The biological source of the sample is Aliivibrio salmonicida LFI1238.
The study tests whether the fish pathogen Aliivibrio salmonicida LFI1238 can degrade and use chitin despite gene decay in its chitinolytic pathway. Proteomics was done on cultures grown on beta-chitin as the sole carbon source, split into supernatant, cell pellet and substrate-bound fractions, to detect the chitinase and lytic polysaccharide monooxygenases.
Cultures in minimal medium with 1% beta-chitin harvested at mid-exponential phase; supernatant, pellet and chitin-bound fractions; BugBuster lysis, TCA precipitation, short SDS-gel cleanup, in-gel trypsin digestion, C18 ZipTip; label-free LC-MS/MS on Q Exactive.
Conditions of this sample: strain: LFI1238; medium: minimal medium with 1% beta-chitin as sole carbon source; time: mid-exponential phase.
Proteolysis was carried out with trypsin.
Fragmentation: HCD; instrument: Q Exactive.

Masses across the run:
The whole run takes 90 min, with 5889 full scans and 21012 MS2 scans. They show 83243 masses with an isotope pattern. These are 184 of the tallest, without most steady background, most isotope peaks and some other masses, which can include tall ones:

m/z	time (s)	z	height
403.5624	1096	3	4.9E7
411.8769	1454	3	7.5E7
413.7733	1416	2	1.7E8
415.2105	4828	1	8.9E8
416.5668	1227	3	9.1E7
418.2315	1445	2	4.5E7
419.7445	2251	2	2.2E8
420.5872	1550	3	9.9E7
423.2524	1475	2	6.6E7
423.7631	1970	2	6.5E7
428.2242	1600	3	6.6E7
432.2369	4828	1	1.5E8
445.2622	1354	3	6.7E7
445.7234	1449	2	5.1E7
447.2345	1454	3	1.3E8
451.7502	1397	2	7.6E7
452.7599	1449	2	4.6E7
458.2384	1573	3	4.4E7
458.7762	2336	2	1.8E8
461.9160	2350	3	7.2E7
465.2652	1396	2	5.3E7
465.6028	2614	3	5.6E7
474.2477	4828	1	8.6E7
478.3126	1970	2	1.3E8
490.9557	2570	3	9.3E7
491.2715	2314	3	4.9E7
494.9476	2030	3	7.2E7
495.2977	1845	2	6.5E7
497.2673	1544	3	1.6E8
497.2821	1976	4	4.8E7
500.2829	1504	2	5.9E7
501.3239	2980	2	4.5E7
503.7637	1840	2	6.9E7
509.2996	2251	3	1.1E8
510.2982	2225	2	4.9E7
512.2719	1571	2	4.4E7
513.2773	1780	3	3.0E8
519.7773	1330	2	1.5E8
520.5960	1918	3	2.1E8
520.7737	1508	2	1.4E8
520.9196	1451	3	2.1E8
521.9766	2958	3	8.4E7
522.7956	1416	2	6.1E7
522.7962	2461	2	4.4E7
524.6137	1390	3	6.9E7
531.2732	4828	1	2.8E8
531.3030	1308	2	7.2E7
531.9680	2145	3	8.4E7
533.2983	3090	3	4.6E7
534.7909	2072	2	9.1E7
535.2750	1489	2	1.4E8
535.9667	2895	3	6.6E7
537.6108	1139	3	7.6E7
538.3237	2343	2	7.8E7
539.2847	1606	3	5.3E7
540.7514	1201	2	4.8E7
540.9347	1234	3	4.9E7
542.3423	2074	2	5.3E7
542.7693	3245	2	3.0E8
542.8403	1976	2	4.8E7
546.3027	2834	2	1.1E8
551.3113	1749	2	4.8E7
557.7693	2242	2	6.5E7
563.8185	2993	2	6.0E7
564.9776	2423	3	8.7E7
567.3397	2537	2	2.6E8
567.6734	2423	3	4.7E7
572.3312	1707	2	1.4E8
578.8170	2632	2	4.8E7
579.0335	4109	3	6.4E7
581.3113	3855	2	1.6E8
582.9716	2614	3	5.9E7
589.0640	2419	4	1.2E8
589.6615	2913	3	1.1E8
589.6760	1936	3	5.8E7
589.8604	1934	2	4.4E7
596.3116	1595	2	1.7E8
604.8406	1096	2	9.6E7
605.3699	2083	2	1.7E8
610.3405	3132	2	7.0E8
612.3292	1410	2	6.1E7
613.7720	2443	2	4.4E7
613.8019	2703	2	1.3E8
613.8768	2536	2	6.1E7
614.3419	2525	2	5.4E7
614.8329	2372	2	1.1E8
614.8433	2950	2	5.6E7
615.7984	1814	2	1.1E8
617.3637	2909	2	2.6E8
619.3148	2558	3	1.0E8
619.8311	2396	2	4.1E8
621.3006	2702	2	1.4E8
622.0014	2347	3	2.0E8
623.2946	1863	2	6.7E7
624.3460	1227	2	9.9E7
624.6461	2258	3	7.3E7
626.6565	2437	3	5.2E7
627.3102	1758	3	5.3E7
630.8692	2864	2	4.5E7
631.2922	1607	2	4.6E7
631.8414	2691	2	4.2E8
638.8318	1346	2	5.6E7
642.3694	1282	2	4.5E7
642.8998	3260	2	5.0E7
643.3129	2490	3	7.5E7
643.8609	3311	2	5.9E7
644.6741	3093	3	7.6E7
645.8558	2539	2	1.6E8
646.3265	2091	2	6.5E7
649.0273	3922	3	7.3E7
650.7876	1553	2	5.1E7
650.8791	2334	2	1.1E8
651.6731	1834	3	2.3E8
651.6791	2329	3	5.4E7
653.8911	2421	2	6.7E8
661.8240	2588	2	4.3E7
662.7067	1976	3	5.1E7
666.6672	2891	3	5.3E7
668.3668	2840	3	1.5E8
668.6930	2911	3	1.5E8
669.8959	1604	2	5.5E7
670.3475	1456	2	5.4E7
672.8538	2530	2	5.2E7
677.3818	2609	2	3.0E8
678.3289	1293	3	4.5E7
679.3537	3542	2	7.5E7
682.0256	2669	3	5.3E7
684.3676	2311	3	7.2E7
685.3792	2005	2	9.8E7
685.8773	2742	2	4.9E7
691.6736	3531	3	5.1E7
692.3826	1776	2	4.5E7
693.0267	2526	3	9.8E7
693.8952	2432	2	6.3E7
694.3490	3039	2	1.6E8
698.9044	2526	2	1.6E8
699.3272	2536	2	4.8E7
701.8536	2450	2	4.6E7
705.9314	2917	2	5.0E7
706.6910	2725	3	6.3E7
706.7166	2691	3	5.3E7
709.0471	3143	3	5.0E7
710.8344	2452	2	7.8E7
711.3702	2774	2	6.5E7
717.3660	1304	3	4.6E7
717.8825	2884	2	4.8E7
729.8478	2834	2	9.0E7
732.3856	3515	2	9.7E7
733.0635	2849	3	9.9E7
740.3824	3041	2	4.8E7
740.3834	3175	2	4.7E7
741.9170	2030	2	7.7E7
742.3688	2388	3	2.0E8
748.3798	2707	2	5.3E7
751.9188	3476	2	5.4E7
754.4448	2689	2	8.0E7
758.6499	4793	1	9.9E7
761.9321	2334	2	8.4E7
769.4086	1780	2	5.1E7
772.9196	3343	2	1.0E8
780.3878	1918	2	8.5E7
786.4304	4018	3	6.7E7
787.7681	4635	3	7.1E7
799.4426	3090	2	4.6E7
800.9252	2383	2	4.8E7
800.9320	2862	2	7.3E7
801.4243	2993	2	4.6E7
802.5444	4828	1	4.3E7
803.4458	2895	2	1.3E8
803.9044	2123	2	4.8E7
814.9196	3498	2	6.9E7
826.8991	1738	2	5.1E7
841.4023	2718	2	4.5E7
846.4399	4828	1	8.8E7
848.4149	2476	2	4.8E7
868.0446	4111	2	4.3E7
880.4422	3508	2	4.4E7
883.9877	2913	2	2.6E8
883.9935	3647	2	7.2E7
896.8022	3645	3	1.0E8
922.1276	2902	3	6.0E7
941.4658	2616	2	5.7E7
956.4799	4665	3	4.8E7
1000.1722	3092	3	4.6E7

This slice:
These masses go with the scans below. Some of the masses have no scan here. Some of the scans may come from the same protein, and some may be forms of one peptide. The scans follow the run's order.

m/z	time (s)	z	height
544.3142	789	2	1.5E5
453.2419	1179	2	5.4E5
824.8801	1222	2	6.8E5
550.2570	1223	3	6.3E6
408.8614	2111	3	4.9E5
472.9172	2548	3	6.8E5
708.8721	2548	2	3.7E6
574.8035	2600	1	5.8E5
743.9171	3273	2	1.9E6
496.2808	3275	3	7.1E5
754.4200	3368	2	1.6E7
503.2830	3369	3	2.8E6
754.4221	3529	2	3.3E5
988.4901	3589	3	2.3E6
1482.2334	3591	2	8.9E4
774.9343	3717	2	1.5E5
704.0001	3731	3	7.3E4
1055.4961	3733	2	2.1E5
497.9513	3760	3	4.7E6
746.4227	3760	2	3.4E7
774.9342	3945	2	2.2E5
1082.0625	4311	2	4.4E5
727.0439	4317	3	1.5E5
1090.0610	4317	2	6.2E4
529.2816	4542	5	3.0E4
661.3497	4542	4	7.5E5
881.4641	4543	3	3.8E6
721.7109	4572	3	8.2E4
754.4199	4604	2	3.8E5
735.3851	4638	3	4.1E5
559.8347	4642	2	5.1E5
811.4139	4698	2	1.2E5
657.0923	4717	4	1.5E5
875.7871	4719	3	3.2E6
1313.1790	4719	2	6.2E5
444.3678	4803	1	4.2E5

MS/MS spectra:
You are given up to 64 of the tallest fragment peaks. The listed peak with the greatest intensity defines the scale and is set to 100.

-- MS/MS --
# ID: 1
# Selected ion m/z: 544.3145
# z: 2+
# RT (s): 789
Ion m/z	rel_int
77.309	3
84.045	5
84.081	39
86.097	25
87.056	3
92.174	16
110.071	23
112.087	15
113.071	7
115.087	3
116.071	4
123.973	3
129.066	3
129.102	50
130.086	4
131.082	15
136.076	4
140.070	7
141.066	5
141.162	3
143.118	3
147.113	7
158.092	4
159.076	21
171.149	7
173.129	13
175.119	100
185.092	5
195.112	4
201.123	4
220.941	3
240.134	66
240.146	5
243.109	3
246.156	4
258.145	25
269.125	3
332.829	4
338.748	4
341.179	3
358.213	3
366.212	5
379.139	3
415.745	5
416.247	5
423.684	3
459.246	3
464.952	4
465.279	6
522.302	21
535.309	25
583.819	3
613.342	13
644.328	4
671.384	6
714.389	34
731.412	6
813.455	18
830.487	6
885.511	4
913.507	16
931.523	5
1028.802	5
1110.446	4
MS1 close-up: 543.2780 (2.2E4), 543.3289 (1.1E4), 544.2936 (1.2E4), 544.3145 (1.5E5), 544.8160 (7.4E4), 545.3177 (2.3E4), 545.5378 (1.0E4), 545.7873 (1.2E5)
Ranked matches:
* GTVVTGRIER (99%)
From: Elongation factor Tu (tuf, B6ENS0)
Fragment annotation:
84.045 → E-H2O immonium
86.097 → L/I immonium
112.087 → R-NH3 immonium
131.082 → a2
141.066 → b2-H2O
158.092 → y1-NH3
159.076 → b2
173.129 → int. TV-CO
175.119 → y1
201.123 → int. TV
240.134 → b3-H2O
258.145 → b3
366.212 → y6(2+)
415.745 → y7(2+)
416.247 → y7(2+) iso1
465.279 → y8(2+)
535.309 → precursor-H2O(2+)
613.342 → y5-NH3
671.384 → b7
714.389 → y6-NH3
731.412 → y6
813.455 → y7-NH3
830.487 → y7
885.511 → a9
913.507 → b9

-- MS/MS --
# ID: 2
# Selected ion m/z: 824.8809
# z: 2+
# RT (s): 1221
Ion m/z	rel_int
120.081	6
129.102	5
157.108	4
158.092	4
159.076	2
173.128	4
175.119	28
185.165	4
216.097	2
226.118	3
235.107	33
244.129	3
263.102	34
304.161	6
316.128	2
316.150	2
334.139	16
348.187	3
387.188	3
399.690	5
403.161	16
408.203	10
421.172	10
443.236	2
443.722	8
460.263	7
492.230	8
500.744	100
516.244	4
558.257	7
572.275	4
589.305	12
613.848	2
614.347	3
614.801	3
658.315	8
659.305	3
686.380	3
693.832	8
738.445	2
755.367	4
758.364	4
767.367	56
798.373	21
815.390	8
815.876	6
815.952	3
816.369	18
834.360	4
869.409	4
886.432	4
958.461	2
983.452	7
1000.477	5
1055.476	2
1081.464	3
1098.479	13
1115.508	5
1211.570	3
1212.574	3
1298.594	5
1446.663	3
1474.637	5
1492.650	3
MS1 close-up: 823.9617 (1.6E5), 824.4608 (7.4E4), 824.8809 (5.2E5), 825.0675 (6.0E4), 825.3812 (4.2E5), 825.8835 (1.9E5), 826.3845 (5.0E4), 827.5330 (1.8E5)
Ranked matches:
* DFASIDNAPEERER (99%)
From: Elongation factor Tu (tuf, B6ENS0)
Fragment annotation:
120.081 → F immonium
157.108 → y1-H2O
158.092 → y1-NH3
159.076 → int. AS
175.119 → y1
235.107 → a2
263.102 → b2
304.161 → y2
316.128 → b3-H2O
316.150 → int. SID
334.139 → b3
387.188 → int. ASID
403.161 → b4-H2O
421.172 → b4
443.236 → y3-NH3
443.722 → y7(2+)
460.263 → y3
492.230 → y8-NH3(2+)
500.744 → y8(2+)
516.244 → b5-H2O
558.257 → y9(2+)
572.275 → y4-NH3
589.305 → y4
614.801 → y10(2+)
658.315 → y11(2+)
693.832 → y12(2+)
758.364 → y13-H2O(2+)
767.367 → y13(2+)
798.373 → y6-NH3
815.876 → precursor-H2O(2+)
816.369 → precursor-NH3(2+)
834.360 → b8
869.409 → y7-NH3
886.432 → y7
983.452 → y8-NH3
1000.477 → y8
1098.479 → y9-NH3
1115.508 → y9
1211.570 → y10-NH3
1212.574 → y10-NH3 iso1
1298.594 → y11-NH3
1474.637 → b13

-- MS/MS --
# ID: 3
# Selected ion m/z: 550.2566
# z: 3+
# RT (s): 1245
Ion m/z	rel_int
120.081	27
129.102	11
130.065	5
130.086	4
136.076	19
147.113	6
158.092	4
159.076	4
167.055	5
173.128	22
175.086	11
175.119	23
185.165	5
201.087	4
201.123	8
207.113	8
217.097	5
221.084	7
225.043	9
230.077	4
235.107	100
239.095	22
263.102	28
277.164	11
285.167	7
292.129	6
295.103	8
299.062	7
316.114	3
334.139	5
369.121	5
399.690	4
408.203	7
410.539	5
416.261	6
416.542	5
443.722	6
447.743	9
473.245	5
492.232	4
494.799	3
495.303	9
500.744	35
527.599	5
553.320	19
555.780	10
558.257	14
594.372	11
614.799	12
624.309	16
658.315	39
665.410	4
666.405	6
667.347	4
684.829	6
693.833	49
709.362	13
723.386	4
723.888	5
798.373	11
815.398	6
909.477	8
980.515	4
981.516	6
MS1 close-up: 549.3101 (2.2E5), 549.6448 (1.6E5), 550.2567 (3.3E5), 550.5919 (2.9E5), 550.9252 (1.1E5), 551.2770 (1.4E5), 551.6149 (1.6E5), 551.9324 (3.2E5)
Same neutral mass as scan 2, in a different charge state and at about the same time. Recurring here: scan 2's b3, y1, y7(2+), y8(2+), y9(2+), y10(2+), y11(2+) and y12(2+).
Ranked matches:
* DFASIDNAPEERER (99%)
From: Elongation factor Tu (tuf, B6ENS0)
Fragment annotation:
120.081 → F immonium
158.092 → y1-NH3
159.076 → int. AS
173.128 → int. SI-CO
175.119 → y1
201.123 → int. SI
230.077 → int. DN
235.107 → a2
263.102 → b2
334.139 → b3
399.690 → y6-NH3(2+)
408.203 → y6(2+)
443.722 → y7(2+)
492.232 → y8-NH3(2+)
500.744 → y8(2+)
558.257 → y9(2+)
614.799 → y10(2+)
658.315 → y11(2+)
684.829 → y12-H2O(2+)
693.833 → y12(2+)
798.373 → y6-NH3
815.398 → y6
Looks chimeric with: RQPLVAEDAIHQIR (3+, m/z 549.31): b2 285.167, y3 416.261, b4 495.303, y4 553.320, b5 594.372, b6 665.410, y5 666.405, b8 909.477, b9 980.515, y8 981.516

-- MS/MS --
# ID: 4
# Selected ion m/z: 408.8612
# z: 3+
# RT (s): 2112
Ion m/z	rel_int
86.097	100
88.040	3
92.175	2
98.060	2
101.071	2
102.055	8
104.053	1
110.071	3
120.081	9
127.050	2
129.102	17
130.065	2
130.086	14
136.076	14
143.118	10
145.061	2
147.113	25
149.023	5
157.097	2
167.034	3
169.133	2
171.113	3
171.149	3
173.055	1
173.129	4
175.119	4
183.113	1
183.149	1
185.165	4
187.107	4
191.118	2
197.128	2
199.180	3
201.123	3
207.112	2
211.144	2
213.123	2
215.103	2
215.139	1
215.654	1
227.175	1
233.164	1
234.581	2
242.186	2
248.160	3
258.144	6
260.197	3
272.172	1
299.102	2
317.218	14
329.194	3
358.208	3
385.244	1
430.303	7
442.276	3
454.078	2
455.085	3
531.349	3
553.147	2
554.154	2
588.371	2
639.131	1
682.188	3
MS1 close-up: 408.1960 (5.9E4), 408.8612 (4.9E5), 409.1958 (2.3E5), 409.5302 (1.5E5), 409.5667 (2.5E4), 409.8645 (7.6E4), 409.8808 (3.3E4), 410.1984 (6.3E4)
Ranked matches:
* VGDEVEIIGIK + an iron(III) ion in place of three protons (+52.911 Da) (site open) (90%)
From: Elongation factor Tu (tuf, B6ENS0)
Fragment annotation:
86.097 → L/I immonium
88.040 → D immonium
102.055 → E immonium
129.102 → a2
130.086 → y1-NH3
143.118 → int. IG-CO
145.061 → int. GD-CO
147.113 → y1
157.097 → b2
171.113 → int. IG
173.055 → int. GD
199.180 → int. II-CO
215.654 → y4(2+)
227.175 → int. II
242.186 → y2-H2O
260.197 → y2
317.218 → y3
430.303 → y4
454.078 → b4
553.147 → b5
682.188 → b6

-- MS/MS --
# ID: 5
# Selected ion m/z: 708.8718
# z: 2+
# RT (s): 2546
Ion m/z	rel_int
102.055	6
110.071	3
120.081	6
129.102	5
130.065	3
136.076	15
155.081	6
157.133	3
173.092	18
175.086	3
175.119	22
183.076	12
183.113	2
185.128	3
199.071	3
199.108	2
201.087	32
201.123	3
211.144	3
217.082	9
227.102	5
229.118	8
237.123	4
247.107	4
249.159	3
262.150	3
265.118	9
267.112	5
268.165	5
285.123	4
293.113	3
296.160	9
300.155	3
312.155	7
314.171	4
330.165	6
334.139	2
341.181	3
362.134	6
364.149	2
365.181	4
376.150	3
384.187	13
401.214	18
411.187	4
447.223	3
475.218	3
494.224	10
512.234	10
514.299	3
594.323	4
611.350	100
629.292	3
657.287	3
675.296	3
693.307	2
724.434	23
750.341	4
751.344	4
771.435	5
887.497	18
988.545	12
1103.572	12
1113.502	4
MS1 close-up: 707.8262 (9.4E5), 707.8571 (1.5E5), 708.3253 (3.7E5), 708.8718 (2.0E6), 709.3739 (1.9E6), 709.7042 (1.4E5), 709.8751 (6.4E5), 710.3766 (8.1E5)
Ranked matches:
* EALDTYIPLPER (99%)
From: Elongation factor Tu (tuf, B6ENS0)
Fragment annotation:
102.055 → a1
136.076 → Y immonium
157.133 → int. AL-CO
173.092 → a2
175.119 → y1
183.076 → b2-H2O
185.128 → int. AL
199.071 → int. DT-H2O
199.108 → int. PE-CO
201.087 → b2
201.123 → int. LD-CO
211.144 → int. IP
217.082 → int. DT
227.102 → int. PE
229.118 → int. LD
237.123 → int. TY-CO
247.107 → int. TY-H2O
265.118 → int. TY
296.160 → b3-H2O
300.155 → int. ALD
312.155 → int. LDT-H2O
314.171 → b3
330.165 → int. LDT
384.187 → y3-NH3
401.214 → y3
411.187 → b4-H2O
512.234 → b5-H2O
514.299 → y4
594.323 → y5-NH3
611.350 → y5
675.296 → b6-H2O
693.307 → b6
724.434 → y6
887.497 → y7
988.545 → y8
1103.572 → y9

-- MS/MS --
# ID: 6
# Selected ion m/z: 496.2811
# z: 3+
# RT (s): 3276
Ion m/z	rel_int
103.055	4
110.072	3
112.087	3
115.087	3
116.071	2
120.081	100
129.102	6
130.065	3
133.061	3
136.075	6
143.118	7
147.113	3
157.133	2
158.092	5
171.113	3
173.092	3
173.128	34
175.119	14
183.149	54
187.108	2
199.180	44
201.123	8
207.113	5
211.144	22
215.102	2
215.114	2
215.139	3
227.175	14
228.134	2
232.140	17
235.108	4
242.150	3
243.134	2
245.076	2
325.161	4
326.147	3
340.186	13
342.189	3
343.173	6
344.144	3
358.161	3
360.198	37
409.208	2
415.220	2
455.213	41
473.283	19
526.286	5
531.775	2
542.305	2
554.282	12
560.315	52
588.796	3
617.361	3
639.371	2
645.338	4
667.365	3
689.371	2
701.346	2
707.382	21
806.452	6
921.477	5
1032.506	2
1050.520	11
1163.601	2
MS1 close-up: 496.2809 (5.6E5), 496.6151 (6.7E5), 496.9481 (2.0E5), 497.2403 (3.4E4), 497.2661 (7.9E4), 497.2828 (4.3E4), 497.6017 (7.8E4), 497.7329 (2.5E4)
Ranked matches:
* LLPIEDVFSIQGR (99%)
From: Elongation factor Tu (tuf, B6ENS0)
Fragment annotation:
112.087 → R-NH3 immonium
120.081 → F immonium
158.092 → y1-NH3
173.128 → int. SI-CO
175.119 → y1
183.149 → int. LP-CO
187.108 → int. DV-CO
199.180 → a2
201.123 → int. SI
207.113 → int. FS-CO
211.144 → int. LP
215.102 → int. DV
215.114 → y2-NH3
215.139 → int. IE-CO
227.175 → b2
232.140 → y2
235.108 → int. FS
242.150 → int. IQ
243.134 → int. IE
245.076 → int. ED
340.186 → int. PIE
342.189 → y3-H2O
343.173 → y3-NH3
344.144 → int. EDV
358.161 → int. IED
360.198 → y3
455.213 → int. PIED
473.283 → y4
542.305 → y5-H2O
554.282 → int. PIEDV
560.315 → y5
689.371 → y6-H2O
701.346 → int. PIEDVF
707.382 → y6
806.452 → y7
921.477 → y8
1032.506 → y9-H2O
1050.520 → y9
1163.601 → y10

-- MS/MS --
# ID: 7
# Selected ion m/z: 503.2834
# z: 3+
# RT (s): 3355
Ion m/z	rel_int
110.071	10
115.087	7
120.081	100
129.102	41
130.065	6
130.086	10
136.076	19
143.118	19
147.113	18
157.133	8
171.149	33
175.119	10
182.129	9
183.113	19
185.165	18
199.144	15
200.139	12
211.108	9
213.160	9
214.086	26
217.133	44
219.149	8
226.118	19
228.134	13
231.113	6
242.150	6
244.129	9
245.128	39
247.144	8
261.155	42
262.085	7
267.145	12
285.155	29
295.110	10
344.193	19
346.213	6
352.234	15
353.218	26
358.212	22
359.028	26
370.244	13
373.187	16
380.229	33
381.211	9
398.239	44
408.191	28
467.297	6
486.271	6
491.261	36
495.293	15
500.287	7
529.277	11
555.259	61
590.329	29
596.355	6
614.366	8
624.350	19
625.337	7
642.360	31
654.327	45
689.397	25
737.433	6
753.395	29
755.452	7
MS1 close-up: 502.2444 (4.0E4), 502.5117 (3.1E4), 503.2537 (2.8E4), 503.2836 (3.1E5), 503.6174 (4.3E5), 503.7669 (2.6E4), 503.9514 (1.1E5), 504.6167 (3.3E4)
Ranked matches:
* QVGIPFIVVFM(ox)NK (99%)
From: Elongation factor Tu (tuf, B6ENS0)
Fragment annotation:
120.081 → F immonium
129.102 → y1-H2O
130.086 → y1-NH3
147.113 → y1
171.149 → int. VV-CO
185.165 → int. IV-CO
199.144 → int. VV
200.139 → a2
211.108 → b2-NH3
213.160 → int. IV
217.133 → int. PF-CO
219.149 → int. VF-CO
228.134 → b2
244.129 → y2-NH3
245.128 → int. PF
247.144 → int. VF
261.155 → y2
262.085 → int. M(ox)N
267.145 → b3-H2O
285.155 → b3
295.110 → int. FM(ox)
344.193 → y3-CH4SO
346.213 → int. VVF
358.212 → int. IPF
370.244 → a4
380.229 → b4-H2O
381.211 → b4-NH3
398.239 → b4
408.191 → y3
467.297 → a5
491.261 → y4-CH4SO
495.293 → b5
555.259 → y4
590.329 → y5-CH4SO
614.366 → a6
624.350 → b6-H2O
625.337 → b6-NH3
642.360 → b6
654.327 → y5
689.397 → y6-CH4SO
737.433 → b7-H2O
753.395 → y6

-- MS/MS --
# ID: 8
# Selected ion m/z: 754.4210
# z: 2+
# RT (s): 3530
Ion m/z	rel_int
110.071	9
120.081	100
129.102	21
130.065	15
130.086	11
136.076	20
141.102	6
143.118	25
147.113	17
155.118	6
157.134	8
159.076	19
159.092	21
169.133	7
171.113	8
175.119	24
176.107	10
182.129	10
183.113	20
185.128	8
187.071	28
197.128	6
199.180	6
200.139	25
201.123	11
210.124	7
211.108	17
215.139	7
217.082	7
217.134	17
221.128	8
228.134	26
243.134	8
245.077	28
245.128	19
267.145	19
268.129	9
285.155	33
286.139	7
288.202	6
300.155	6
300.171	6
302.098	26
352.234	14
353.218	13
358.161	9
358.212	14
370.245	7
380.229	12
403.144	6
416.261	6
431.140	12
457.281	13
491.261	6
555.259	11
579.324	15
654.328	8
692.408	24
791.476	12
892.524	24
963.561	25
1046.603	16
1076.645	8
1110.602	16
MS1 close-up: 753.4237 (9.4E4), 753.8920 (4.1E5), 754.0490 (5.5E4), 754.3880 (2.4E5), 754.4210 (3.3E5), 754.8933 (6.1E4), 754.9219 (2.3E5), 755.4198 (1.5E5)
Same neutral mass as scan 7, in a different charge state, but 3 min later. Recurring here: scan 7's b2, b3, y1, y4 and y5.
Ranked matches:
* QVGIPFIVVFM(ox)NK (99%)
From: Elongation factor Tu (tuf, B6ENS0)
Fragment annotation:
120.081 → F immonium
129.102 → y1-H2O
130.086 → y1-NH3
147.113 → y1
200.139 → a2
210.124 → b2-H2O
211.108 → b2-NH3
228.134 → b2
267.145 → b3-H2O
268.129 → b3-NH3
285.155 → b3
358.212 → int. IPF
380.229 → b4-H2O
457.281 → int. PFIV
491.261 → y4-CH4SO
555.259 → y4
654.328 → y5
1046.603 → y9-CH4SO
1110.602 → y9
Looks chimeric with: DADELATVLYQLR (2+, m/z 753.89): y1 175.119, b2 187.071, y2 288.202, b3 302.098, y3 416.261, b4 431.140, y4 579.324, y5 692.408, y6 791.476, y7 892.524, y8 963.561, y9 1076.645

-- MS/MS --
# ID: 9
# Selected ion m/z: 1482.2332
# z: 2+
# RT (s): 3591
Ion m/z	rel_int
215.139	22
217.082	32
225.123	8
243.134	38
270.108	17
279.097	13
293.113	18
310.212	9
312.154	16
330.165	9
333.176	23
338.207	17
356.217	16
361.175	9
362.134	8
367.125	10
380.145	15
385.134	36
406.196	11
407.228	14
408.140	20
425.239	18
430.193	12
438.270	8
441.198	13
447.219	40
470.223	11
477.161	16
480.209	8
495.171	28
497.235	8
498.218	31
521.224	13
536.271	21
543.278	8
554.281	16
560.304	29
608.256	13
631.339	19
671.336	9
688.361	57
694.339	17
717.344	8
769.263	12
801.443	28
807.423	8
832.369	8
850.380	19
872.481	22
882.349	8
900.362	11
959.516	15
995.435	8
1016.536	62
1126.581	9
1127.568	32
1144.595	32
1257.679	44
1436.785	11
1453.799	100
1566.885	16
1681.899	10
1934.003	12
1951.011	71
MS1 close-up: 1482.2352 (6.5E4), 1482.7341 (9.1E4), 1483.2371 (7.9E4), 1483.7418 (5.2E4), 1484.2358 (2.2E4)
Ranked matches:
* ELLSEYDYPGDDLPVIQGSALGALNGEK (99%)
From: Elongation factor Tu (tuf, B6ENS0)
Fragment annotation:
215.139 → a2
217.082 → int. SE
225.123 → b2-H2O
243.134 → b2
270.108 → int. PGD
279.097 → int. YD
293.113 → int. EY
310.212 → int. LPV
312.154 → int. LSE-H2O
330.165 → int. LSE
333.176 → y3
338.207 → b3-H2O
356.217 → b3
362.134 → int. SEY-H2O
380.145 → int. SEY
385.134 → int. PGDD
408.140 → int. EYD
425.239 → b4-H2O
430.193 → y4-NH3
438.270 → int. PVIQ
441.198 → int. DDLP
447.219 → y4
495.171 → int. SEYD
498.218 → int. PGDDL
543.278 → y5-NH3
554.281 → b5-H2O
560.304 → y5
631.339 → y6
671.336 → y7-NH3
688.361 → y7
717.344 → b6-H2O
801.443 → y8
832.369 → b7-H2O
850.380 → b7
872.481 → y9
959.516 → y10
995.435 → b8-H2O
1016.536 → y11
1126.581 → y12-H2O
1127.568 → y12-NH3
1144.595 → y12
1257.679 → y13
1436.785 → y15-NH3
1453.799 → y15
1566.885 → y16
1681.899 → y17
1951.011 → y20

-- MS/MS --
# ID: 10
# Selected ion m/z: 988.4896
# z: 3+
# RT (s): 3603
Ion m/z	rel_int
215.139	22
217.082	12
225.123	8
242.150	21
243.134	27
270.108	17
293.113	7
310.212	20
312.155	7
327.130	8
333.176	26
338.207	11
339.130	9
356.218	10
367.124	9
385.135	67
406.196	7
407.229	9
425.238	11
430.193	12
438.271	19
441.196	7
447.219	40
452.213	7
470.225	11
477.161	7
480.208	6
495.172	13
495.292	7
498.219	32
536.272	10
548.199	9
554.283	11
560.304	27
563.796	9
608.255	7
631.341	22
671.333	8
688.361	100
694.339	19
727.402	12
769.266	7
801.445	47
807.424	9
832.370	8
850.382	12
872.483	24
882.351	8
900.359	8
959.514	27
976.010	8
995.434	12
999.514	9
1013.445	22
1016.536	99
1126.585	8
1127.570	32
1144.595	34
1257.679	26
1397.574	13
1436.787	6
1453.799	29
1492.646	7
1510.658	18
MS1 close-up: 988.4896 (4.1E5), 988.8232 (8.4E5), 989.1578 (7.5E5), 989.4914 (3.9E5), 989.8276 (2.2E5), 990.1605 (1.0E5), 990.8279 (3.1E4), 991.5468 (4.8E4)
Same neutral mass as scan 9, at another charge and at about the same time. Recurring here: that scan's y7, y8, y9, y10, y11, y12, y13 and y15.
Ranked matches:
* ELLSEYDYPGDDLPVIQGSALGALNGEK (99%)
From: Elongation factor Tu (tuf, B6ENS0)
Fragment annotation:
215.139 → a2
217.082 → int. SE
225.123 → b2-H2O
242.150 → int. IQ
243.134 → b2
270.108 → int. PGD
293.113 → int. EY
310.212 → int. LPV
333.176 → y3
338.207 → b3-H2O
356.218 → b3
385.135 → int. PGDD
425.238 → b4-H2O
430.193 → y4-NH3
438.271 → int. PVIQ
441.196 → int. DDLP
447.219 → y4
495.172 → int. SEYD
495.292 → int. PVIQG
498.219 → int. PGDDL
554.283 → b5-H2O
560.304 → y5
563.796 → y12-H2O(2+)
631.341 → y6
671.333 → y7-NH3
688.361 → y7
727.402 → y15(2+)
801.445 → y8
832.370 → b7-H2O
850.382 → b7
872.483 → y9
959.514 → y10
976.010 → y20(2+)
995.434 → b8-H2O
999.514 → y11-NH3
1013.445 → b8
1016.536 → y11
1126.585 → y12-H2O
1127.570 → y12-NH3
1144.595 → y12
1257.679 → y13
1397.574 → b12
1453.799 → y15
1492.646 → b13-H2O
1510.658 → b13

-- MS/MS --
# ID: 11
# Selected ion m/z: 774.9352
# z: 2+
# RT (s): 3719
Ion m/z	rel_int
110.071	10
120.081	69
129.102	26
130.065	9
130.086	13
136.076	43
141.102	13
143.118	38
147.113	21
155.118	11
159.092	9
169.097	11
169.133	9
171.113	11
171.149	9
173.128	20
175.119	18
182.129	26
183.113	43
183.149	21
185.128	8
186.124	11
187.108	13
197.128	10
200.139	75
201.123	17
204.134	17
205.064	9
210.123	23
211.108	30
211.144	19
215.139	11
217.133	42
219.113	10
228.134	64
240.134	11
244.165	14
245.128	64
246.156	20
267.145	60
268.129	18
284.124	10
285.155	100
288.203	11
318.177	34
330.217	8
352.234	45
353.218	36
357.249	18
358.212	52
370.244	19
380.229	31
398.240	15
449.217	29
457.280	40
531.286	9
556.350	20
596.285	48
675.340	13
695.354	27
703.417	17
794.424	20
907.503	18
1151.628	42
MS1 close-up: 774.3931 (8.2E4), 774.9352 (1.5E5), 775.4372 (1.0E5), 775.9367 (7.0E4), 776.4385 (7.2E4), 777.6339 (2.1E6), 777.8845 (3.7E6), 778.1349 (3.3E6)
Relative to scan 7, the neutral mass is about 41.03 Da heavier. Recurring here: that scan's b2, b3 and b4. Moved by the same mass: scan 7's y3 to 449.217, y4 to 596.285, y5 to 695.354, y6 to 794.424.
Ranked matches:
* QVGIPFIVVFMNK(cam) (70%)
* other (30%)
From: Elongation factor Tu (tuf, B6ENS0), if the peptide is right
Fragment annotation:
120.081 → F immonium
143.118 → int. GI-CO
171.113 → int. GI
183.149 → int. IP-CO
186.124 → y1-H2O
187.108 → y1-NH3
200.139 → a2
204.134 → y1
210.123 → b2-H2O
211.108 → b2-NH3
211.144 → int. IP
217.133 → int. PF-CO
228.134 → b2
245.128 → int. PF
267.145 → b3-H2O
268.129 → b3-NH3
285.155 → b3
318.177 → y2
358.212 → int. IPF
370.244 → a4
380.229 → b4-H2O
398.240 → b4
449.217 → y3
457.280 → int. PFIV
556.350 → int. PFIVV
596.285 → y4
695.354 → y5
703.417 → int. PFIVVF
794.424 → y6
907.503 → y7
1151.628 → y9

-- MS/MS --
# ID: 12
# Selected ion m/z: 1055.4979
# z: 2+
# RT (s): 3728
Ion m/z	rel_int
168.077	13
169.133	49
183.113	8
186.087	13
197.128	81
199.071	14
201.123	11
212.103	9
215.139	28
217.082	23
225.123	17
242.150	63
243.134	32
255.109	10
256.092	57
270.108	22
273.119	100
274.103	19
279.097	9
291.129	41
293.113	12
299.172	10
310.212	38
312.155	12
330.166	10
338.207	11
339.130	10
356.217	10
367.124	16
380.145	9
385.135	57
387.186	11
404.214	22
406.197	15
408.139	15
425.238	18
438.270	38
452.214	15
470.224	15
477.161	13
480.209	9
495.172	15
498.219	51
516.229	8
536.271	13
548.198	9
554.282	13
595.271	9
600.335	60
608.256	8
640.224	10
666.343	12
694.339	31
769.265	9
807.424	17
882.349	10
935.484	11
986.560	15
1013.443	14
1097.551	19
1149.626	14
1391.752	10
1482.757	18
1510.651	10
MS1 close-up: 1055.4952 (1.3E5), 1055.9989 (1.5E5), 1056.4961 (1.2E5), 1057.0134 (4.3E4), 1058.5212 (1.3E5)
Relative to scan 10, this peptide measures about 853.47 Da lighter. The peaks in common include scan 10's b2, b3, b8 and b13. Shifted by that mass: that scan's y12 to 291.129 (y3 here), y13 to 404.214 (y4 here), y15 to 600.335 (y6 here).
Ranked matches:
* ELLSEYDYPGDDLPVIQGS (90%)
From: Elongation factor Tu (tuf, B6ENS0)
Fragment annotation:
215.139 → a2
225.123 → b2-H2O
243.134 → b2
270.108 → int. PGD
273.119 → y3-H2O
274.103 → y3-NH3
291.129 → y3
299.172 → int. IQG
310.212 → int. LPV
312.155 → int. LSE-H2O
330.166 → int. LSE
338.207 → b3-H2O
356.217 → b3
380.145 → int. SEY
385.135 → int. PGDD
387.186 → y4-NH3
404.214 → y4
408.139 → int. EYD
425.238 → b4-H2O
438.270 → int. PVIQ
495.172 → int. SEYD
498.219 → int. PGDDL
554.282 → b5-H2O
595.271 → int. PGDDLP
600.335 → y6
1013.443 → b8
1097.551 → y11
1510.651 → b13

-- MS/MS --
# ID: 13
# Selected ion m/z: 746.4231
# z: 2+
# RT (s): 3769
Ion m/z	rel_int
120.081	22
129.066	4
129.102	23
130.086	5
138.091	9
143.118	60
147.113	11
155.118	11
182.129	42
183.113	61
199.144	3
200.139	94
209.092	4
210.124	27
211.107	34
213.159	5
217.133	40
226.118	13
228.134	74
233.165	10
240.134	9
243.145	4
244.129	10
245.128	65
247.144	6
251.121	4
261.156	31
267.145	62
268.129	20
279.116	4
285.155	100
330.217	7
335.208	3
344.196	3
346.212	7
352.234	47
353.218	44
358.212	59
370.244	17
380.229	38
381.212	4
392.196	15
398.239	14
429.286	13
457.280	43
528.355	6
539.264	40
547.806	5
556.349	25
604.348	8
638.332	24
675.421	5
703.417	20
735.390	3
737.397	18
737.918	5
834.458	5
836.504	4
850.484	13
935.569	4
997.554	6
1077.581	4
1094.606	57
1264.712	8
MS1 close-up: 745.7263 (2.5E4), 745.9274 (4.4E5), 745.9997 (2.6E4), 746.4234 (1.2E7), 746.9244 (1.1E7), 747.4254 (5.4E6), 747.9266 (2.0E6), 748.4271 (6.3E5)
Compared with scan 8, the neutral mass is about 16.00 Da lighter. Recurring here: scan 8's b2, b3 and y1. Moved by the same mass: scan 8's y4 to 539.264, y5 to 638.332, y9 to 1094.606.
Ranked matches:
* QVGIPFIVVFMNK (99%)
From: Elongation factor Tu (tuf, B6ENS0)
Fragment annotation:
120.081 → F immonium
129.102 → y1-H2O
130.086 → y1-NH3
147.113 → y1
199.144 → int. VV
200.139 → a2
210.124 → b2-H2O
211.107 → b2-NH3
213.159 → int. IV
217.133 → int. PF-CO
228.134 → b2
243.145 → y2-H2O
244.129 → y2-NH3
245.128 → int. PF
247.144 → int. VF
251.121 → int. FM-CO
261.156 → y2
267.145 → b3-H2O
268.129 → b3-NH3
279.116 → int. FM
285.155 → b3
346.212 → int. VVF
358.212 → int. IPF
370.244 → a4
380.229 → b4-H2O
381.212 → b4-NH3
392.196 → y3
398.239 → b4
457.280 → int. PFIV
539.264 → y4
547.806 → y9(2+)
556.349 → int. PFIVV
604.348 → y10(2+)
638.332 → y5
703.417 → int. PFIVVF
737.397 → y6
836.504 → b8-H2O
850.484 → y7
935.569 → b9-H2O
997.554 → y8
1077.581 → y9-NH3
1094.606 → y9
1264.712 → y11

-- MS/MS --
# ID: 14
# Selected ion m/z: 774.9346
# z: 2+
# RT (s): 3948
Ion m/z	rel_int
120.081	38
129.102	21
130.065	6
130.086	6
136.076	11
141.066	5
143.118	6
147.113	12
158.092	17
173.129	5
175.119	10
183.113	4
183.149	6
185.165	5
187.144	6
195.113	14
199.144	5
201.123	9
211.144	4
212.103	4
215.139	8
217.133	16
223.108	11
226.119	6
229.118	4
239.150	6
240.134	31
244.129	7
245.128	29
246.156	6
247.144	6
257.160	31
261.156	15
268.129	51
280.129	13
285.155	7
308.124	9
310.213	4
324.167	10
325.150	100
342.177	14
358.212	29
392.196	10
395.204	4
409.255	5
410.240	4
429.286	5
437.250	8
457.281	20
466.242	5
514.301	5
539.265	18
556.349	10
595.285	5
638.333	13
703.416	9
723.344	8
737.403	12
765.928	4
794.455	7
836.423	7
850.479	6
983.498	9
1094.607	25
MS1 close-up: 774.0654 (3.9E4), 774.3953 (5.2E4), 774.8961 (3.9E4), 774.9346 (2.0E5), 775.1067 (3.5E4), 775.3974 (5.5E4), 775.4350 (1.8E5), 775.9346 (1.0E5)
Ranked matches:
* (cam)-QVGIPFIVVFMNK (40%)
* other (60%)
From: Elongation factor Tu (tuf, B6ENS0), if the peptide is right
Fragment annotation:
120.081 → F immonium
129.102 → y1-H2O
130.086 → y1-NH3
147.113 → y1
158.092 → a1
183.149 → int. IP-CO
199.144 → int. VV
211.144 → int. IP
217.133 → int. PF-CO
244.129 → y2-NH3
245.128 → int. PF
247.144 → int. VF
257.160 → a2
261.156 → y2
268.129 → b2-NH3
285.155 → b2
324.167 → b3-H2O
325.150 → b3-NH3
342.177 → b3
358.212 → int. IPF
392.196 → y3
437.250 → b4-H2O
457.281 → int. PFIV
539.265 → y4
556.349 → int. PFIVV
638.333 → y5
703.416 → int. PFIVVF
737.403 → y6
765.928 → precursor-H2O(2+)
794.455 → b7-H2O
850.479 → y7
1094.607 → y9

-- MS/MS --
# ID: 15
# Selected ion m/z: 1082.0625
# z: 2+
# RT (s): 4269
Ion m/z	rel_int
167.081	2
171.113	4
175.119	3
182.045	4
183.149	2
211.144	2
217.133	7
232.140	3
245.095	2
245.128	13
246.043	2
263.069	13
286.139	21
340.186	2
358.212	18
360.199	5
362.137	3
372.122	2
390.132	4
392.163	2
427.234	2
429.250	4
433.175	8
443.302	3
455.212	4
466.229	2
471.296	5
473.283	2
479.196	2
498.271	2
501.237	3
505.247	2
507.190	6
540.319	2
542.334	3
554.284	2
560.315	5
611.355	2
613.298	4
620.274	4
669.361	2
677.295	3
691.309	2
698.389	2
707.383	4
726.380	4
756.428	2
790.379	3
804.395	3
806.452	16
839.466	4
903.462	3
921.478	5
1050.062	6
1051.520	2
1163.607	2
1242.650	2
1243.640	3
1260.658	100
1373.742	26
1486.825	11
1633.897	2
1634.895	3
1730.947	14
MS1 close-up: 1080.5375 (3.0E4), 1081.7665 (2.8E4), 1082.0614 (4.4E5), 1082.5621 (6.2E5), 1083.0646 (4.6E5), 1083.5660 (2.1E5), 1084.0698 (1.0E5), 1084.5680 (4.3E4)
Against scan 6, the neutral mass is about 676.29 Da heavier. The peaks in common include scan 6's y2, y3, y4, y5, y6, y7, y8 and y10. Shifted by that mass: that scan's b2 to 903.462 (b8 here).
Ranked matches:
* AVDM(ox)PFLLPIEDVFSIQGR (99%)
From: Elongation factor Tu (tuf, B6ENS0)
Fragment annotation:
171.113 → b2
175.119 → y1
183.149 → int. LP-CO
211.144 → int. LP
217.133 → int. PF-CO
232.140 → y2
245.095 → int. M(ox)P
245.128 → int. PF
263.069 → int. DM(ox)
286.139 → b3
340.186 → int. PIE
358.212 → int. PFL
360.199 → y3
362.137 → int. VDM(ox)
392.163 → int. M(ox)PF
433.175 → b4
455.212 → int. PIED
466.229 → b5-CH4SO
471.296 → int. PFLL
473.283 → y4
505.247 → int. M(ox)PFL
507.190 → int. DM(ox)PF
554.284 → int. PIEDV
560.315 → y5
613.298 → b6-CH4SO
677.295 → b6
707.383 → y6
726.380 → b7-CH4SO
790.379 → b7
806.452 → y7
839.466 → b8-CH4SO
903.462 → b8
921.478 → y8
1050.062 → precursor-CH4SO(2+)
1163.607 → y10
1242.650 → b11
1243.640 → y11-NH3
1260.658 → y11
1373.742 → y12
1486.825 → y13
1633.897 → y14
1634.895 → y14 iso1
1730.947 → y15

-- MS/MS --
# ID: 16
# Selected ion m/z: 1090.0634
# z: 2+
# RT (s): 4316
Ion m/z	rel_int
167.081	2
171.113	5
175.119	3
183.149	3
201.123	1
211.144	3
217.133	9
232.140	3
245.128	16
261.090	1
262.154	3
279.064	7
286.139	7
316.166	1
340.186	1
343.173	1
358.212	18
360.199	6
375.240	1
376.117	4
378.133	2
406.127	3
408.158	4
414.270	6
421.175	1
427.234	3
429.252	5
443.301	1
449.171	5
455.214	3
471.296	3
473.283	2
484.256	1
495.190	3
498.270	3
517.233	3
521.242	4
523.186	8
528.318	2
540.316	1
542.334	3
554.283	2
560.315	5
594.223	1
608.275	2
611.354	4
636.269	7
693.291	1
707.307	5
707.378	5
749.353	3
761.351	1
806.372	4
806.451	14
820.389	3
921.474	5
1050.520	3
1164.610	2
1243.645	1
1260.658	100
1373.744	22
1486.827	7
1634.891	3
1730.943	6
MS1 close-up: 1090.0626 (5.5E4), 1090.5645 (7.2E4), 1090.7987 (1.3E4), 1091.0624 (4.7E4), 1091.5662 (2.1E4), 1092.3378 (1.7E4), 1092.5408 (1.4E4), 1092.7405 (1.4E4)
Relative to scan 15, the neutral mass is about 16.00 Da heavier. The peaks in common include that scan's y5, y6, y7, y8, y11, y12, y13 and y15. Shifted by that mass: that scan's b4 to 449.171, b6 to 693.291, b7 to 806.372.
Ranked matches:
* AVDM(diox)PFLLPIEDVFSIQGR (90%)
From: Elongation factor Tu (tuf, B6ENS0)
Fragment annotation:
171.113 → b2
175.119 → y1
183.149 → int. LP-CO
201.123 → int. SI
211.144 → int. LP
217.133 → int. PF-CO
232.140 → y2
245.128 → int. PF
261.090 → int. M(diox)P
279.064 → int. DM(diox)
286.139 → b3
340.186 → int. PIE
343.173 → y3-NH3
358.212 → int. PFL
360.199 → y3
376.117 → int. DM(diox)P
378.133 → int. VDM(diox)
408.158 → int. M(diox)PF
421.175 → a4
449.171 → b4
455.214 → int. PIED
471.296 → int. PFLL
473.283 → y4
521.242 → int. M(diox)PFL
523.186 → int. DM(diox)PF
554.283 → int. PIEDV
560.315 → y5
693.291 → b6
707.378 → y6
806.372 → b7
806.451 → y7
921.474 → y8
1050.520 → y9
1260.658 → y11
1373.744 → y12
1486.827 → y13
1730.943 → y15

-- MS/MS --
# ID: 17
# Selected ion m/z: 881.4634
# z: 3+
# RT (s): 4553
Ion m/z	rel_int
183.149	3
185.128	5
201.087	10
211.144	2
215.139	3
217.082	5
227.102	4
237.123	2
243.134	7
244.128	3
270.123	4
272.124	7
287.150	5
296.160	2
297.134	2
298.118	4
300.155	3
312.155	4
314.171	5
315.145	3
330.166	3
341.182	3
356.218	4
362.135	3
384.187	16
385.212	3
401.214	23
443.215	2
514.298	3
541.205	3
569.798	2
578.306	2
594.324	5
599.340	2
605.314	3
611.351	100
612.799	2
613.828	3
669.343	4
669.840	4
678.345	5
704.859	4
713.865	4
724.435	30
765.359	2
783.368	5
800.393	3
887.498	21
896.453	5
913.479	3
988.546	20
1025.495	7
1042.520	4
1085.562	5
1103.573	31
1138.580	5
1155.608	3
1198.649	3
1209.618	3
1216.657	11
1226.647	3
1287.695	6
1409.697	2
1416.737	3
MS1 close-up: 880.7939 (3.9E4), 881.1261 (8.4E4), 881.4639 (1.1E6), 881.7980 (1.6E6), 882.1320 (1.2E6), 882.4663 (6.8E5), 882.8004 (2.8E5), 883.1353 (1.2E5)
Compared with scan 5, the neutral mass is about 1225.64 Da heavier. Recurring here: scan 5's y3, y4, y5, y6, y7, y8 and y9.
Ranked matches:
* QWEDKIIELAEALDTYIPLPER (99%)
From: Elongation factor Tu (tuf, B6ENS0)
Fragment annotation:
183.149 → int. IP-CO
185.128 → int. LA
201.087 → int. AE
211.144 → int. IP
215.139 → int. IE-CO
217.082 → int. DT
227.102 → int. PE
243.134 → int. IE
244.128 → int. DK
272.124 → int. AEA
287.150 → a2
296.160 → int. ELA-H2O
297.134 → b2-H2O
298.118 → b2-NH3
300.155 → int. ALD
312.155 → int. LDT-H2O
314.171 → int. ELA
315.145 → b2
330.166 → int. LDT
356.218 → int. IIE
384.187 → y3-NH3
401.214 → y3
443.215 → int. ELAE
514.298 → y4
541.205 → b4-H2O
569.798 → b9-NH3(2+)
578.306 → b9(2+)
594.324 → y5-NH3
605.314 → b10-NH3(2+)
611.351 → y5
613.828 → b10(2+)
669.343 → b11-H2O(2+)
669.840 → b11-H2O(2+) iso1
678.345 → b11(2+)
704.859 → b12-H2O(2+)
713.865 → b12(2+)
724.435 → y6
783.368 → b6-NH3
800.393 → b6
887.498 → y7
896.453 → b7-NH3
913.479 → b7
988.546 → y8
1025.495 → b8-NH3
1042.520 → b8
1085.562 → y9-H2O
1103.573 → y9
1138.580 → b9-NH3
1155.608 → b9
1198.649 → y10-H2O
1209.618 → b10-NH3
1216.657 → y10
1226.647 → b10
1287.695 → y11
1409.697 → b12-NH3
1416.737 → y12

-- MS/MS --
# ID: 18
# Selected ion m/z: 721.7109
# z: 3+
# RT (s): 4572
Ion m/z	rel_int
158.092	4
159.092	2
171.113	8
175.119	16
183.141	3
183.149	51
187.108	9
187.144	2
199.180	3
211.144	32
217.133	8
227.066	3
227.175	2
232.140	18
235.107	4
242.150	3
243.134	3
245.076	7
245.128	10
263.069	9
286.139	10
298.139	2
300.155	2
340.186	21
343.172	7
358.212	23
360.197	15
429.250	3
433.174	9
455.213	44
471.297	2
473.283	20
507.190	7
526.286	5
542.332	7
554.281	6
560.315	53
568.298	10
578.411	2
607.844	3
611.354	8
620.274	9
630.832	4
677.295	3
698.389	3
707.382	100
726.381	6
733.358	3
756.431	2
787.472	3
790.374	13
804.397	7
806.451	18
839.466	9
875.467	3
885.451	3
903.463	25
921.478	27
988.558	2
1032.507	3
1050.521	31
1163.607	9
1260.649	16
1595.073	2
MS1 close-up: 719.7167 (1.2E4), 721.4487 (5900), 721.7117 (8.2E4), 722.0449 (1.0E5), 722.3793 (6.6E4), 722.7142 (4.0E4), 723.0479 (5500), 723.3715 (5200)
The same neutral mass as scan 15, in a different charge state, but 5 min later. Recurring here: scan 15's y3, y4, y5, y6, y7, y8, y10 and y11.
Ranked matches:
* AVDM(ox)PFLLPIEDVFSIQGR (99%)
From: Elongation factor Tu (tuf, B6ENS0)
Fragment annotation:
158.092 → y1-NH3
171.113 → b2
175.119 → y1
183.149 → int. LP-CO
199.180 → int. LL-CO
211.144 → int. LP
217.133 → int. PF-CO
227.066 → int. ED-H2O
227.175 → int. LL
232.140 → y2
235.107 → int. FS
242.150 → int. IQ
243.134 → int. IE
245.076 → int. ED
245.128 → int. PF
263.069 → int. DM(ox)
286.139 → b3
340.186 → int. PIE
343.172 → y3-NH3
358.212 → int. PFL
360.197 → y3
433.174 → b4
455.213 → int. PIED
471.297 → int. PFLL
473.283 → y4
507.190 → int. DM(ox)PF
554.281 → int. PIEDV
560.315 → y5
630.832 → y11(2+)
677.295 → b6
707.382 → y6
726.381 → b7-CH4SO
790.374 → b7
806.451 → y7
839.466 → b8-CH4SO
875.467 → a8
885.451 → b8-H2O
903.463 → b8
921.478 → y8
1032.507 → y9-H2O
1050.521 → y9
1163.607 → y10
1260.649 → y11

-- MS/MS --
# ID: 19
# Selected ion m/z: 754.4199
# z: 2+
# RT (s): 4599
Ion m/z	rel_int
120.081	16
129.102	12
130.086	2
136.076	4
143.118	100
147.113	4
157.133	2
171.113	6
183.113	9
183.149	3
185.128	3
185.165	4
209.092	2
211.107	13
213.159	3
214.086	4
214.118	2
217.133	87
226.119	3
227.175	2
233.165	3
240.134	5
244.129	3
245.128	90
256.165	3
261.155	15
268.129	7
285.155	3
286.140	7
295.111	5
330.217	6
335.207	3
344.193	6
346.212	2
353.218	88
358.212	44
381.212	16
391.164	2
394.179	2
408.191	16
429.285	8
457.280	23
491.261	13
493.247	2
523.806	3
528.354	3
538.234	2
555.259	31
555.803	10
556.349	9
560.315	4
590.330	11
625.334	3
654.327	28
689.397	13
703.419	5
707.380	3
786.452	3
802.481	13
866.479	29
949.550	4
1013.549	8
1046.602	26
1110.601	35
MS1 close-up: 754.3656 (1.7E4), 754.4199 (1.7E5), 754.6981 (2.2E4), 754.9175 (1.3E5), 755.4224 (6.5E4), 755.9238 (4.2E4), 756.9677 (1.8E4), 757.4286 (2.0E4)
Same precursor as scan 8, but 18 min later. Recurring here: scan 8's b3, y1, y4, y5 and y9.
Ranked matches:
* QVGIPFIVVFM(ox)NK (99%)
From: Elongation factor Tu (tuf, B6ENS0)
Fragment annotation:
120.081 → F immonium
129.102 → y1-H2O
130.086 → y1-NH3
147.113 → y1
211.107 → b2-NH3
244.129 → y2-NH3
261.155 → y2
268.129 → b3-NH3
285.155 → b3
344.193 → y3-CH4SO
346.212 → int. VVF
358.212 → int. IPF
381.212 → b4-NH3
391.164 → y3-NH3
394.179 → int. VFM(ox)
408.191 → y3
457.280 → int. PFIV
491.261 → y4-CH4SO
493.247 → int. VVFM(ox)
523.806 → y9-CH4SO(2+)
538.234 → y4-NH3
555.259 → y4
555.803 → y9(2+)
556.349 → int. PFIVV
590.330 → y5-CH4SO
625.334 → b6-NH3
654.327 → y5
689.397 → y6-CH4SO
703.419 → int. PFIVVF
802.481 → y7-CH4SO
866.479 → y7
949.550 → y8-CH4SO
1013.549 → y8
1046.602 → y9-CH4SO
1110.601 → y9

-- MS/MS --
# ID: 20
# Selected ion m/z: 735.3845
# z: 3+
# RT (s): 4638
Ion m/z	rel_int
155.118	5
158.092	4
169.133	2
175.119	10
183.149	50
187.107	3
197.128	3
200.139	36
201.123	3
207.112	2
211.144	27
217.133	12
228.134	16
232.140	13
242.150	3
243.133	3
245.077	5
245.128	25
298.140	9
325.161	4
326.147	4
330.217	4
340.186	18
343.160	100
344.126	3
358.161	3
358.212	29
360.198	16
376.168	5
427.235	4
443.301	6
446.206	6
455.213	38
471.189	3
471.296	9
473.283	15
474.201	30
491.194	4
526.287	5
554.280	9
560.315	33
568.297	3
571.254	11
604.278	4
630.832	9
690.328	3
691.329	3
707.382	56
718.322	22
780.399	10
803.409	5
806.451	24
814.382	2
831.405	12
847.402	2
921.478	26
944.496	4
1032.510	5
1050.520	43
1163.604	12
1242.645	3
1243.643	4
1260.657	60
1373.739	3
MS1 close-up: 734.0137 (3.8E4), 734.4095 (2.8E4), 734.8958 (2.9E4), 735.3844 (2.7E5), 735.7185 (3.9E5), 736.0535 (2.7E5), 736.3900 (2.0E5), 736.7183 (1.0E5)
Against scan 16, this peptide measures about 25.02 Da heavier. The peaks in common include that scan's y4, y5, y6, y7, y8, y9, y11 and y12. Moved by the same mass: that scan's b4 to 474.201, b6 to 718.322, b7 to 831.405.
Ranked matches:
* (cam)-AVDMPFLLPIEDVFSIQGR (70%)
* other (30%)
From: Elongation factor Tu (tuf, B6ENS0), if the peptide is right
Fragment annotation:
158.092 → y1-NH3
175.119 → y1
183.149 → int. LP-CO
200.139 → a2
201.123 → int. SI
211.144 → int. LP
217.133 → int. PF-CO
228.134 → b2
232.140 → y2
242.150 → int. IQ
243.133 → int. IE
245.077 → int. ED
245.128 → int. PF
340.186 → int. PIE
343.160 → b3
344.126 → int. DMP
358.161 → int. IED
358.212 → int. PFL
360.198 → y3
376.168 → int. MPF
446.206 → a4
455.213 → int. PIED
471.296 → int. PFLL
473.283 → y4
474.201 → b4
491.194 → int. DMPF
554.280 → int. PIEDV
560.315 → y5
571.254 → b5
630.832 → y11(2+)
690.328 → a6
707.382 → y6
718.322 → b6
803.409 → a7
806.451 → y7
831.405 → b7
921.478 → y8
944.496 → b8
1032.510 → y9-H2O
1050.520 → y9
1163.604 → y10
1242.645 → y11-H2O
1243.643 → y11-H2O iso1
1260.657 → y11
1373.739 → y12

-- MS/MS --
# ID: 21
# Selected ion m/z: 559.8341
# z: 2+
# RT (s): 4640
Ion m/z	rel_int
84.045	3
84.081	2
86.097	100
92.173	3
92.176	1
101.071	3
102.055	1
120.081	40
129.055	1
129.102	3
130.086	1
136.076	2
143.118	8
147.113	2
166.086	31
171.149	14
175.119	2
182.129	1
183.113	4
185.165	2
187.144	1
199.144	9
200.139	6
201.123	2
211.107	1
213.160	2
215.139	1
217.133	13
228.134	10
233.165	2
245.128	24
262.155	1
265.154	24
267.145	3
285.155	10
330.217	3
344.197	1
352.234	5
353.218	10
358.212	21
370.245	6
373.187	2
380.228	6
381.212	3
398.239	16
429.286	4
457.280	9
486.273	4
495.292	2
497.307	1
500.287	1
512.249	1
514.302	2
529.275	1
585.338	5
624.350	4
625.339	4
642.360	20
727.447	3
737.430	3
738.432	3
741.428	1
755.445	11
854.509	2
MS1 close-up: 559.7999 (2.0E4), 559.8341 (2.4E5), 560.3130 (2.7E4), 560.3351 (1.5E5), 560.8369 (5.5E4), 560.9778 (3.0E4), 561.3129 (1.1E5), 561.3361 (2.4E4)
Against scan 13, the neutral mass is about 373.18 Da lighter. Shared peaks include that scan's b2, b3 and b4. Moved by the same mass: scan 13's y4 to 166.086 (y1 here), y5 to 265.154 (y2 here).
Ranked matches:
* QVGIPFIVVF (99%)
From: Elongation factor Tu (tuf, B6ENS0)
Fragment annotation:
84.045 → Q-NH3 immonium
86.097 → L/I immonium
101.071 → a1
120.081 → F immonium
166.086 → y1
171.149 → int. VV-CO
185.165 → int. IV-CO
199.144 → int. VV
200.139 → a2
211.107 → b2-NH3
213.160 → int. IV
217.133 → int. PF-CO
228.134 → b2
245.128 → int. PF
265.154 → y2
267.145 → b3-H2O
285.155 → b3
358.212 → int. IPF
370.245 → a4
380.228 → b4-H2O
381.212 → b4-NH3
398.239 → b4
457.280 → int. PFIV
495.292 → b5
624.350 → b6-H2O
625.339 → b6-NH3
642.360 → b6
727.447 → a7
737.430 → b7-H2O
755.445 → b7
854.509 → b8

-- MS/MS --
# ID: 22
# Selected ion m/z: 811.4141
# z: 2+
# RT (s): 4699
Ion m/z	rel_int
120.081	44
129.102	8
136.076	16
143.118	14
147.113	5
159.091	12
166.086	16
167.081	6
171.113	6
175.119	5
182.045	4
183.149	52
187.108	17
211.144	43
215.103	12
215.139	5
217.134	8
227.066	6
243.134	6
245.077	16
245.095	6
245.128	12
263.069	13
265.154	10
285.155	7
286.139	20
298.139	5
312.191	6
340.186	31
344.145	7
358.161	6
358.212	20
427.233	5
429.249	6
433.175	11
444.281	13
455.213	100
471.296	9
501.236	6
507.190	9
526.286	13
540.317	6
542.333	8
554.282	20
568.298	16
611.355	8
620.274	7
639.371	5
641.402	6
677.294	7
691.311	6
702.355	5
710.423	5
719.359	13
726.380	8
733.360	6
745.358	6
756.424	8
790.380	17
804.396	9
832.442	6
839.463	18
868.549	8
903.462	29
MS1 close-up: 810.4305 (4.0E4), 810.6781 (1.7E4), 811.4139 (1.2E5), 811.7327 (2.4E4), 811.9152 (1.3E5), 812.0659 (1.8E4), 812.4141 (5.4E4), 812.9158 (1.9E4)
Compared with scan 15, this peptide measures about 541.30 Da lighter. The peaks in common include scan 15's b2, b3, b4, b6, b7 and b8. Moved by the same mass: scan 15's y6 to 166.086 (y1 here), y7 to 265.154 (y2 here), y11 to 719.359 (y6 here), y12 to 832.442 (y7 here).
Ranked matches:
* AVDM(ox)PFLLPIEDVF (99%)
From: Elongation factor Tu (tuf, B6ENS0)
Fragment annotation:
120.081 → F immonium
143.118 → a2
166.086 → y1
171.113 → b2
265.154 → y2
286.139 → b3
340.186 → int. PIE
344.145 → int. EDV
358.161 → int. IED
358.212 → int. PFL
433.175 → b4
455.213 → int. PIED
471.296 → int. PFLL
507.190 → int. DM(ox)PF
554.282 → int. PIEDV
677.294 → b6
719.359 → y6
726.380 → b7-CH4SO
790.380 → b7
832.442 → y7
839.463 → b8-CH4SO
903.462 → b8

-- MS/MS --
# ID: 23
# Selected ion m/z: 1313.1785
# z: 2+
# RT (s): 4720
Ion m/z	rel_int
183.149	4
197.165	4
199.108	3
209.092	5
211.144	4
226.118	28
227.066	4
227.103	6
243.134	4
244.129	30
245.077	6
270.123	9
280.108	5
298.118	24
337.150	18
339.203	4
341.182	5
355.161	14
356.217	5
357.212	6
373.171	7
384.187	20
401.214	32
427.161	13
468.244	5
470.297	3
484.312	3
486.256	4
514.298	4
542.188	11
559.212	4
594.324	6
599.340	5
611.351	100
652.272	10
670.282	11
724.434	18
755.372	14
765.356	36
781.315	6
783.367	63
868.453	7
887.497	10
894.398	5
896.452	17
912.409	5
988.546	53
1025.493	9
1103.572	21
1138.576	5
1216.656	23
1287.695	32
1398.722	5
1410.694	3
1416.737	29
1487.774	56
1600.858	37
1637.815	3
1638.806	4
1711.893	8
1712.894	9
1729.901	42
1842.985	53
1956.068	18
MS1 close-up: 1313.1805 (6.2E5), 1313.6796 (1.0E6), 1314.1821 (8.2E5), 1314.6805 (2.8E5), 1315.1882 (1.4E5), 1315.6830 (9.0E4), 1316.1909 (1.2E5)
Against scan 17, the neutral mass is about 17.03 Da lighter. Shared peaks include scan 17's y5, y6, y7, y8, y9, y10, y11 and y12. Moved by the same mass: scan 17's b2 to 298.118, b6 to 783.367, b7 to 896.452, b8 to 1025.493, b9 to 1138.576.
Ranked matches:
* (pyro)-QWEDKIIELAEALDTYIPLPER (99%)
From: Elongation factor Tu (tuf, B6ENS0)
Fragment annotation:
183.149 → int. IP-CO
199.108 → int. PE-CO
209.092 → int. PE-H2O
211.144 → int. IP
227.066 → int. ED-H2O
227.103 → int. PE
243.134 → int. IE
244.129 → int. DK
245.077 → int. ED
270.123 → a2
280.108 → b2-H2O
298.118 → b2
355.161 → int. EDK-H2O
356.217 → int. IIE
357.212 → int. DKI
373.171 → int. EDK
384.187 → y3-NH3
401.214 → y3
427.161 → b3
470.297 → int. DKII
484.312 → int. KIIE
486.256 → int. EDKI
514.298 → y4
542.188 → b4
594.324 → y5-NH3
611.351 → y5
652.272 → b5-H2O
670.282 → b5
724.434 → y6
755.372 → a6
765.356 → b6-H2O
783.367 → b6
868.453 → a7
887.497 → y7
896.452 → b7
988.546 → y8
1025.493 → b8
1103.572 → y9
1138.576 → b9
1216.656 → y10
1287.695 → y11
1398.722 → y12-H2O
1416.737 → y12
1487.774 → y13
1600.858 → y14
1637.815 → b14
1638.806 → b14 iso1
1711.893 → y15-H2O
1712.894 → y15-H2O iso1
1729.901 → y15
1842.985 → y16
1956.068 → y17

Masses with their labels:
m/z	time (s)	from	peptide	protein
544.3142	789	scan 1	GTVVTGRIER	tuf
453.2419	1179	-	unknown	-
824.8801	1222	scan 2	DFASIDNAPEERER	tuf
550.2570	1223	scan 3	DFASIDNAPEERER	tuf
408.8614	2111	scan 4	VGDEVEIIGIK and an iron(III) ion in place of three protons (+52.911 Da), position not fixed by the fragments	tuf
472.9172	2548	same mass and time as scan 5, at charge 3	EALDTYIPLPER	tuf
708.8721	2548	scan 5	EALDTYIPLPER	tuf
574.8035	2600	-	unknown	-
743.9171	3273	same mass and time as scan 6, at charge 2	LLPIEDVFSIQGR	tuf
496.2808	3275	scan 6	LLPIEDVFSIQGR	tuf
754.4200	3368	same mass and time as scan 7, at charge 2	QVGIPFIVVFM(ox)NK	tuf
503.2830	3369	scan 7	QVGIPFIVVFM(ox)NK	tuf
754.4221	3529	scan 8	QVGIPFIVVFM(ox)NK	tuf
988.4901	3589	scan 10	ELLSEYDYPGDDLPVIQGSALGALNGEK	tuf
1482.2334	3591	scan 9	ELLSEYDYPGDDLPVIQGSALGALNGEK	tuf
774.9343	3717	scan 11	QVGIPFIVVFMNK(cam) (uncertain)	tuf, if the peptide is right
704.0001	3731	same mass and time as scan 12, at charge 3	ELLSEYDYPGDDLPVIQGS	tuf
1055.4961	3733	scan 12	ELLSEYDYPGDDLPVIQGS	tuf
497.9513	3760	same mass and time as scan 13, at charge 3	QVGIPFIVVFMNK	tuf
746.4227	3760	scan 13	QVGIPFIVVFMNK	tuf
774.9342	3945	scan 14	(cam)-QVGIPFIVVFMNK (only a guess)	tuf, if the peptide is right
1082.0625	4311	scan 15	AVDM(ox)PFLLPIEDVFSIQGR	tuf
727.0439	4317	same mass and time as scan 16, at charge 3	AVDM(diox)PFLLPIEDVFSIQGR	tuf
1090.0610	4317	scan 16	AVDM(diox)PFLLPIEDVFSIQGR	tuf
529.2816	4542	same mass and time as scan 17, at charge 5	QWEDKIIELAEALDTYIPLPER	tuf
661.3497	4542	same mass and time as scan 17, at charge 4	QWEDKIIELAEALDTYIPLPER	tuf
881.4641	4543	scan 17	QWEDKIIELAEALDTYIPLPER	tuf
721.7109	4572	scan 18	AVDM(ox)PFLLPIEDVFSIQGR	tuf
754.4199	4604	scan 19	QVGIPFIVVFM(ox)NK	tuf
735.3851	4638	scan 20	(cam)-AVDMPFLLPIEDVFSIQGR (uncertain)	tuf, if the peptide is right
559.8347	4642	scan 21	QVGIPFIVVF	tuf
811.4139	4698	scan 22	AVDM(ox)PFLLPIEDVF	tuf
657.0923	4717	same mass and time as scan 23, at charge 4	(pyro)-QWEDKIIELAEALDTYIPLPER	tuf
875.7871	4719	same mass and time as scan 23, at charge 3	(pyro)-QWEDKIIELAEALDTYIPLPER	tuf
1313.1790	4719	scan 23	(pyro)-QWEDKIIELAEALDTYIPLPER	tuf
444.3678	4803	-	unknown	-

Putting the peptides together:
- Scans 1, 2, 3, 4, 5, 6, 7, 8, 9, 10, 12, 13, 15, 16, 17, 18, 19, 21, 22 and 23: 12 peptides of Elongation factor Tu (tuf, B6ENS0). These scans cover residues 46-59, 125-137, 156-234 and 239-249 of its 394 residues. Scans 11, 14 and 20 may belong here too.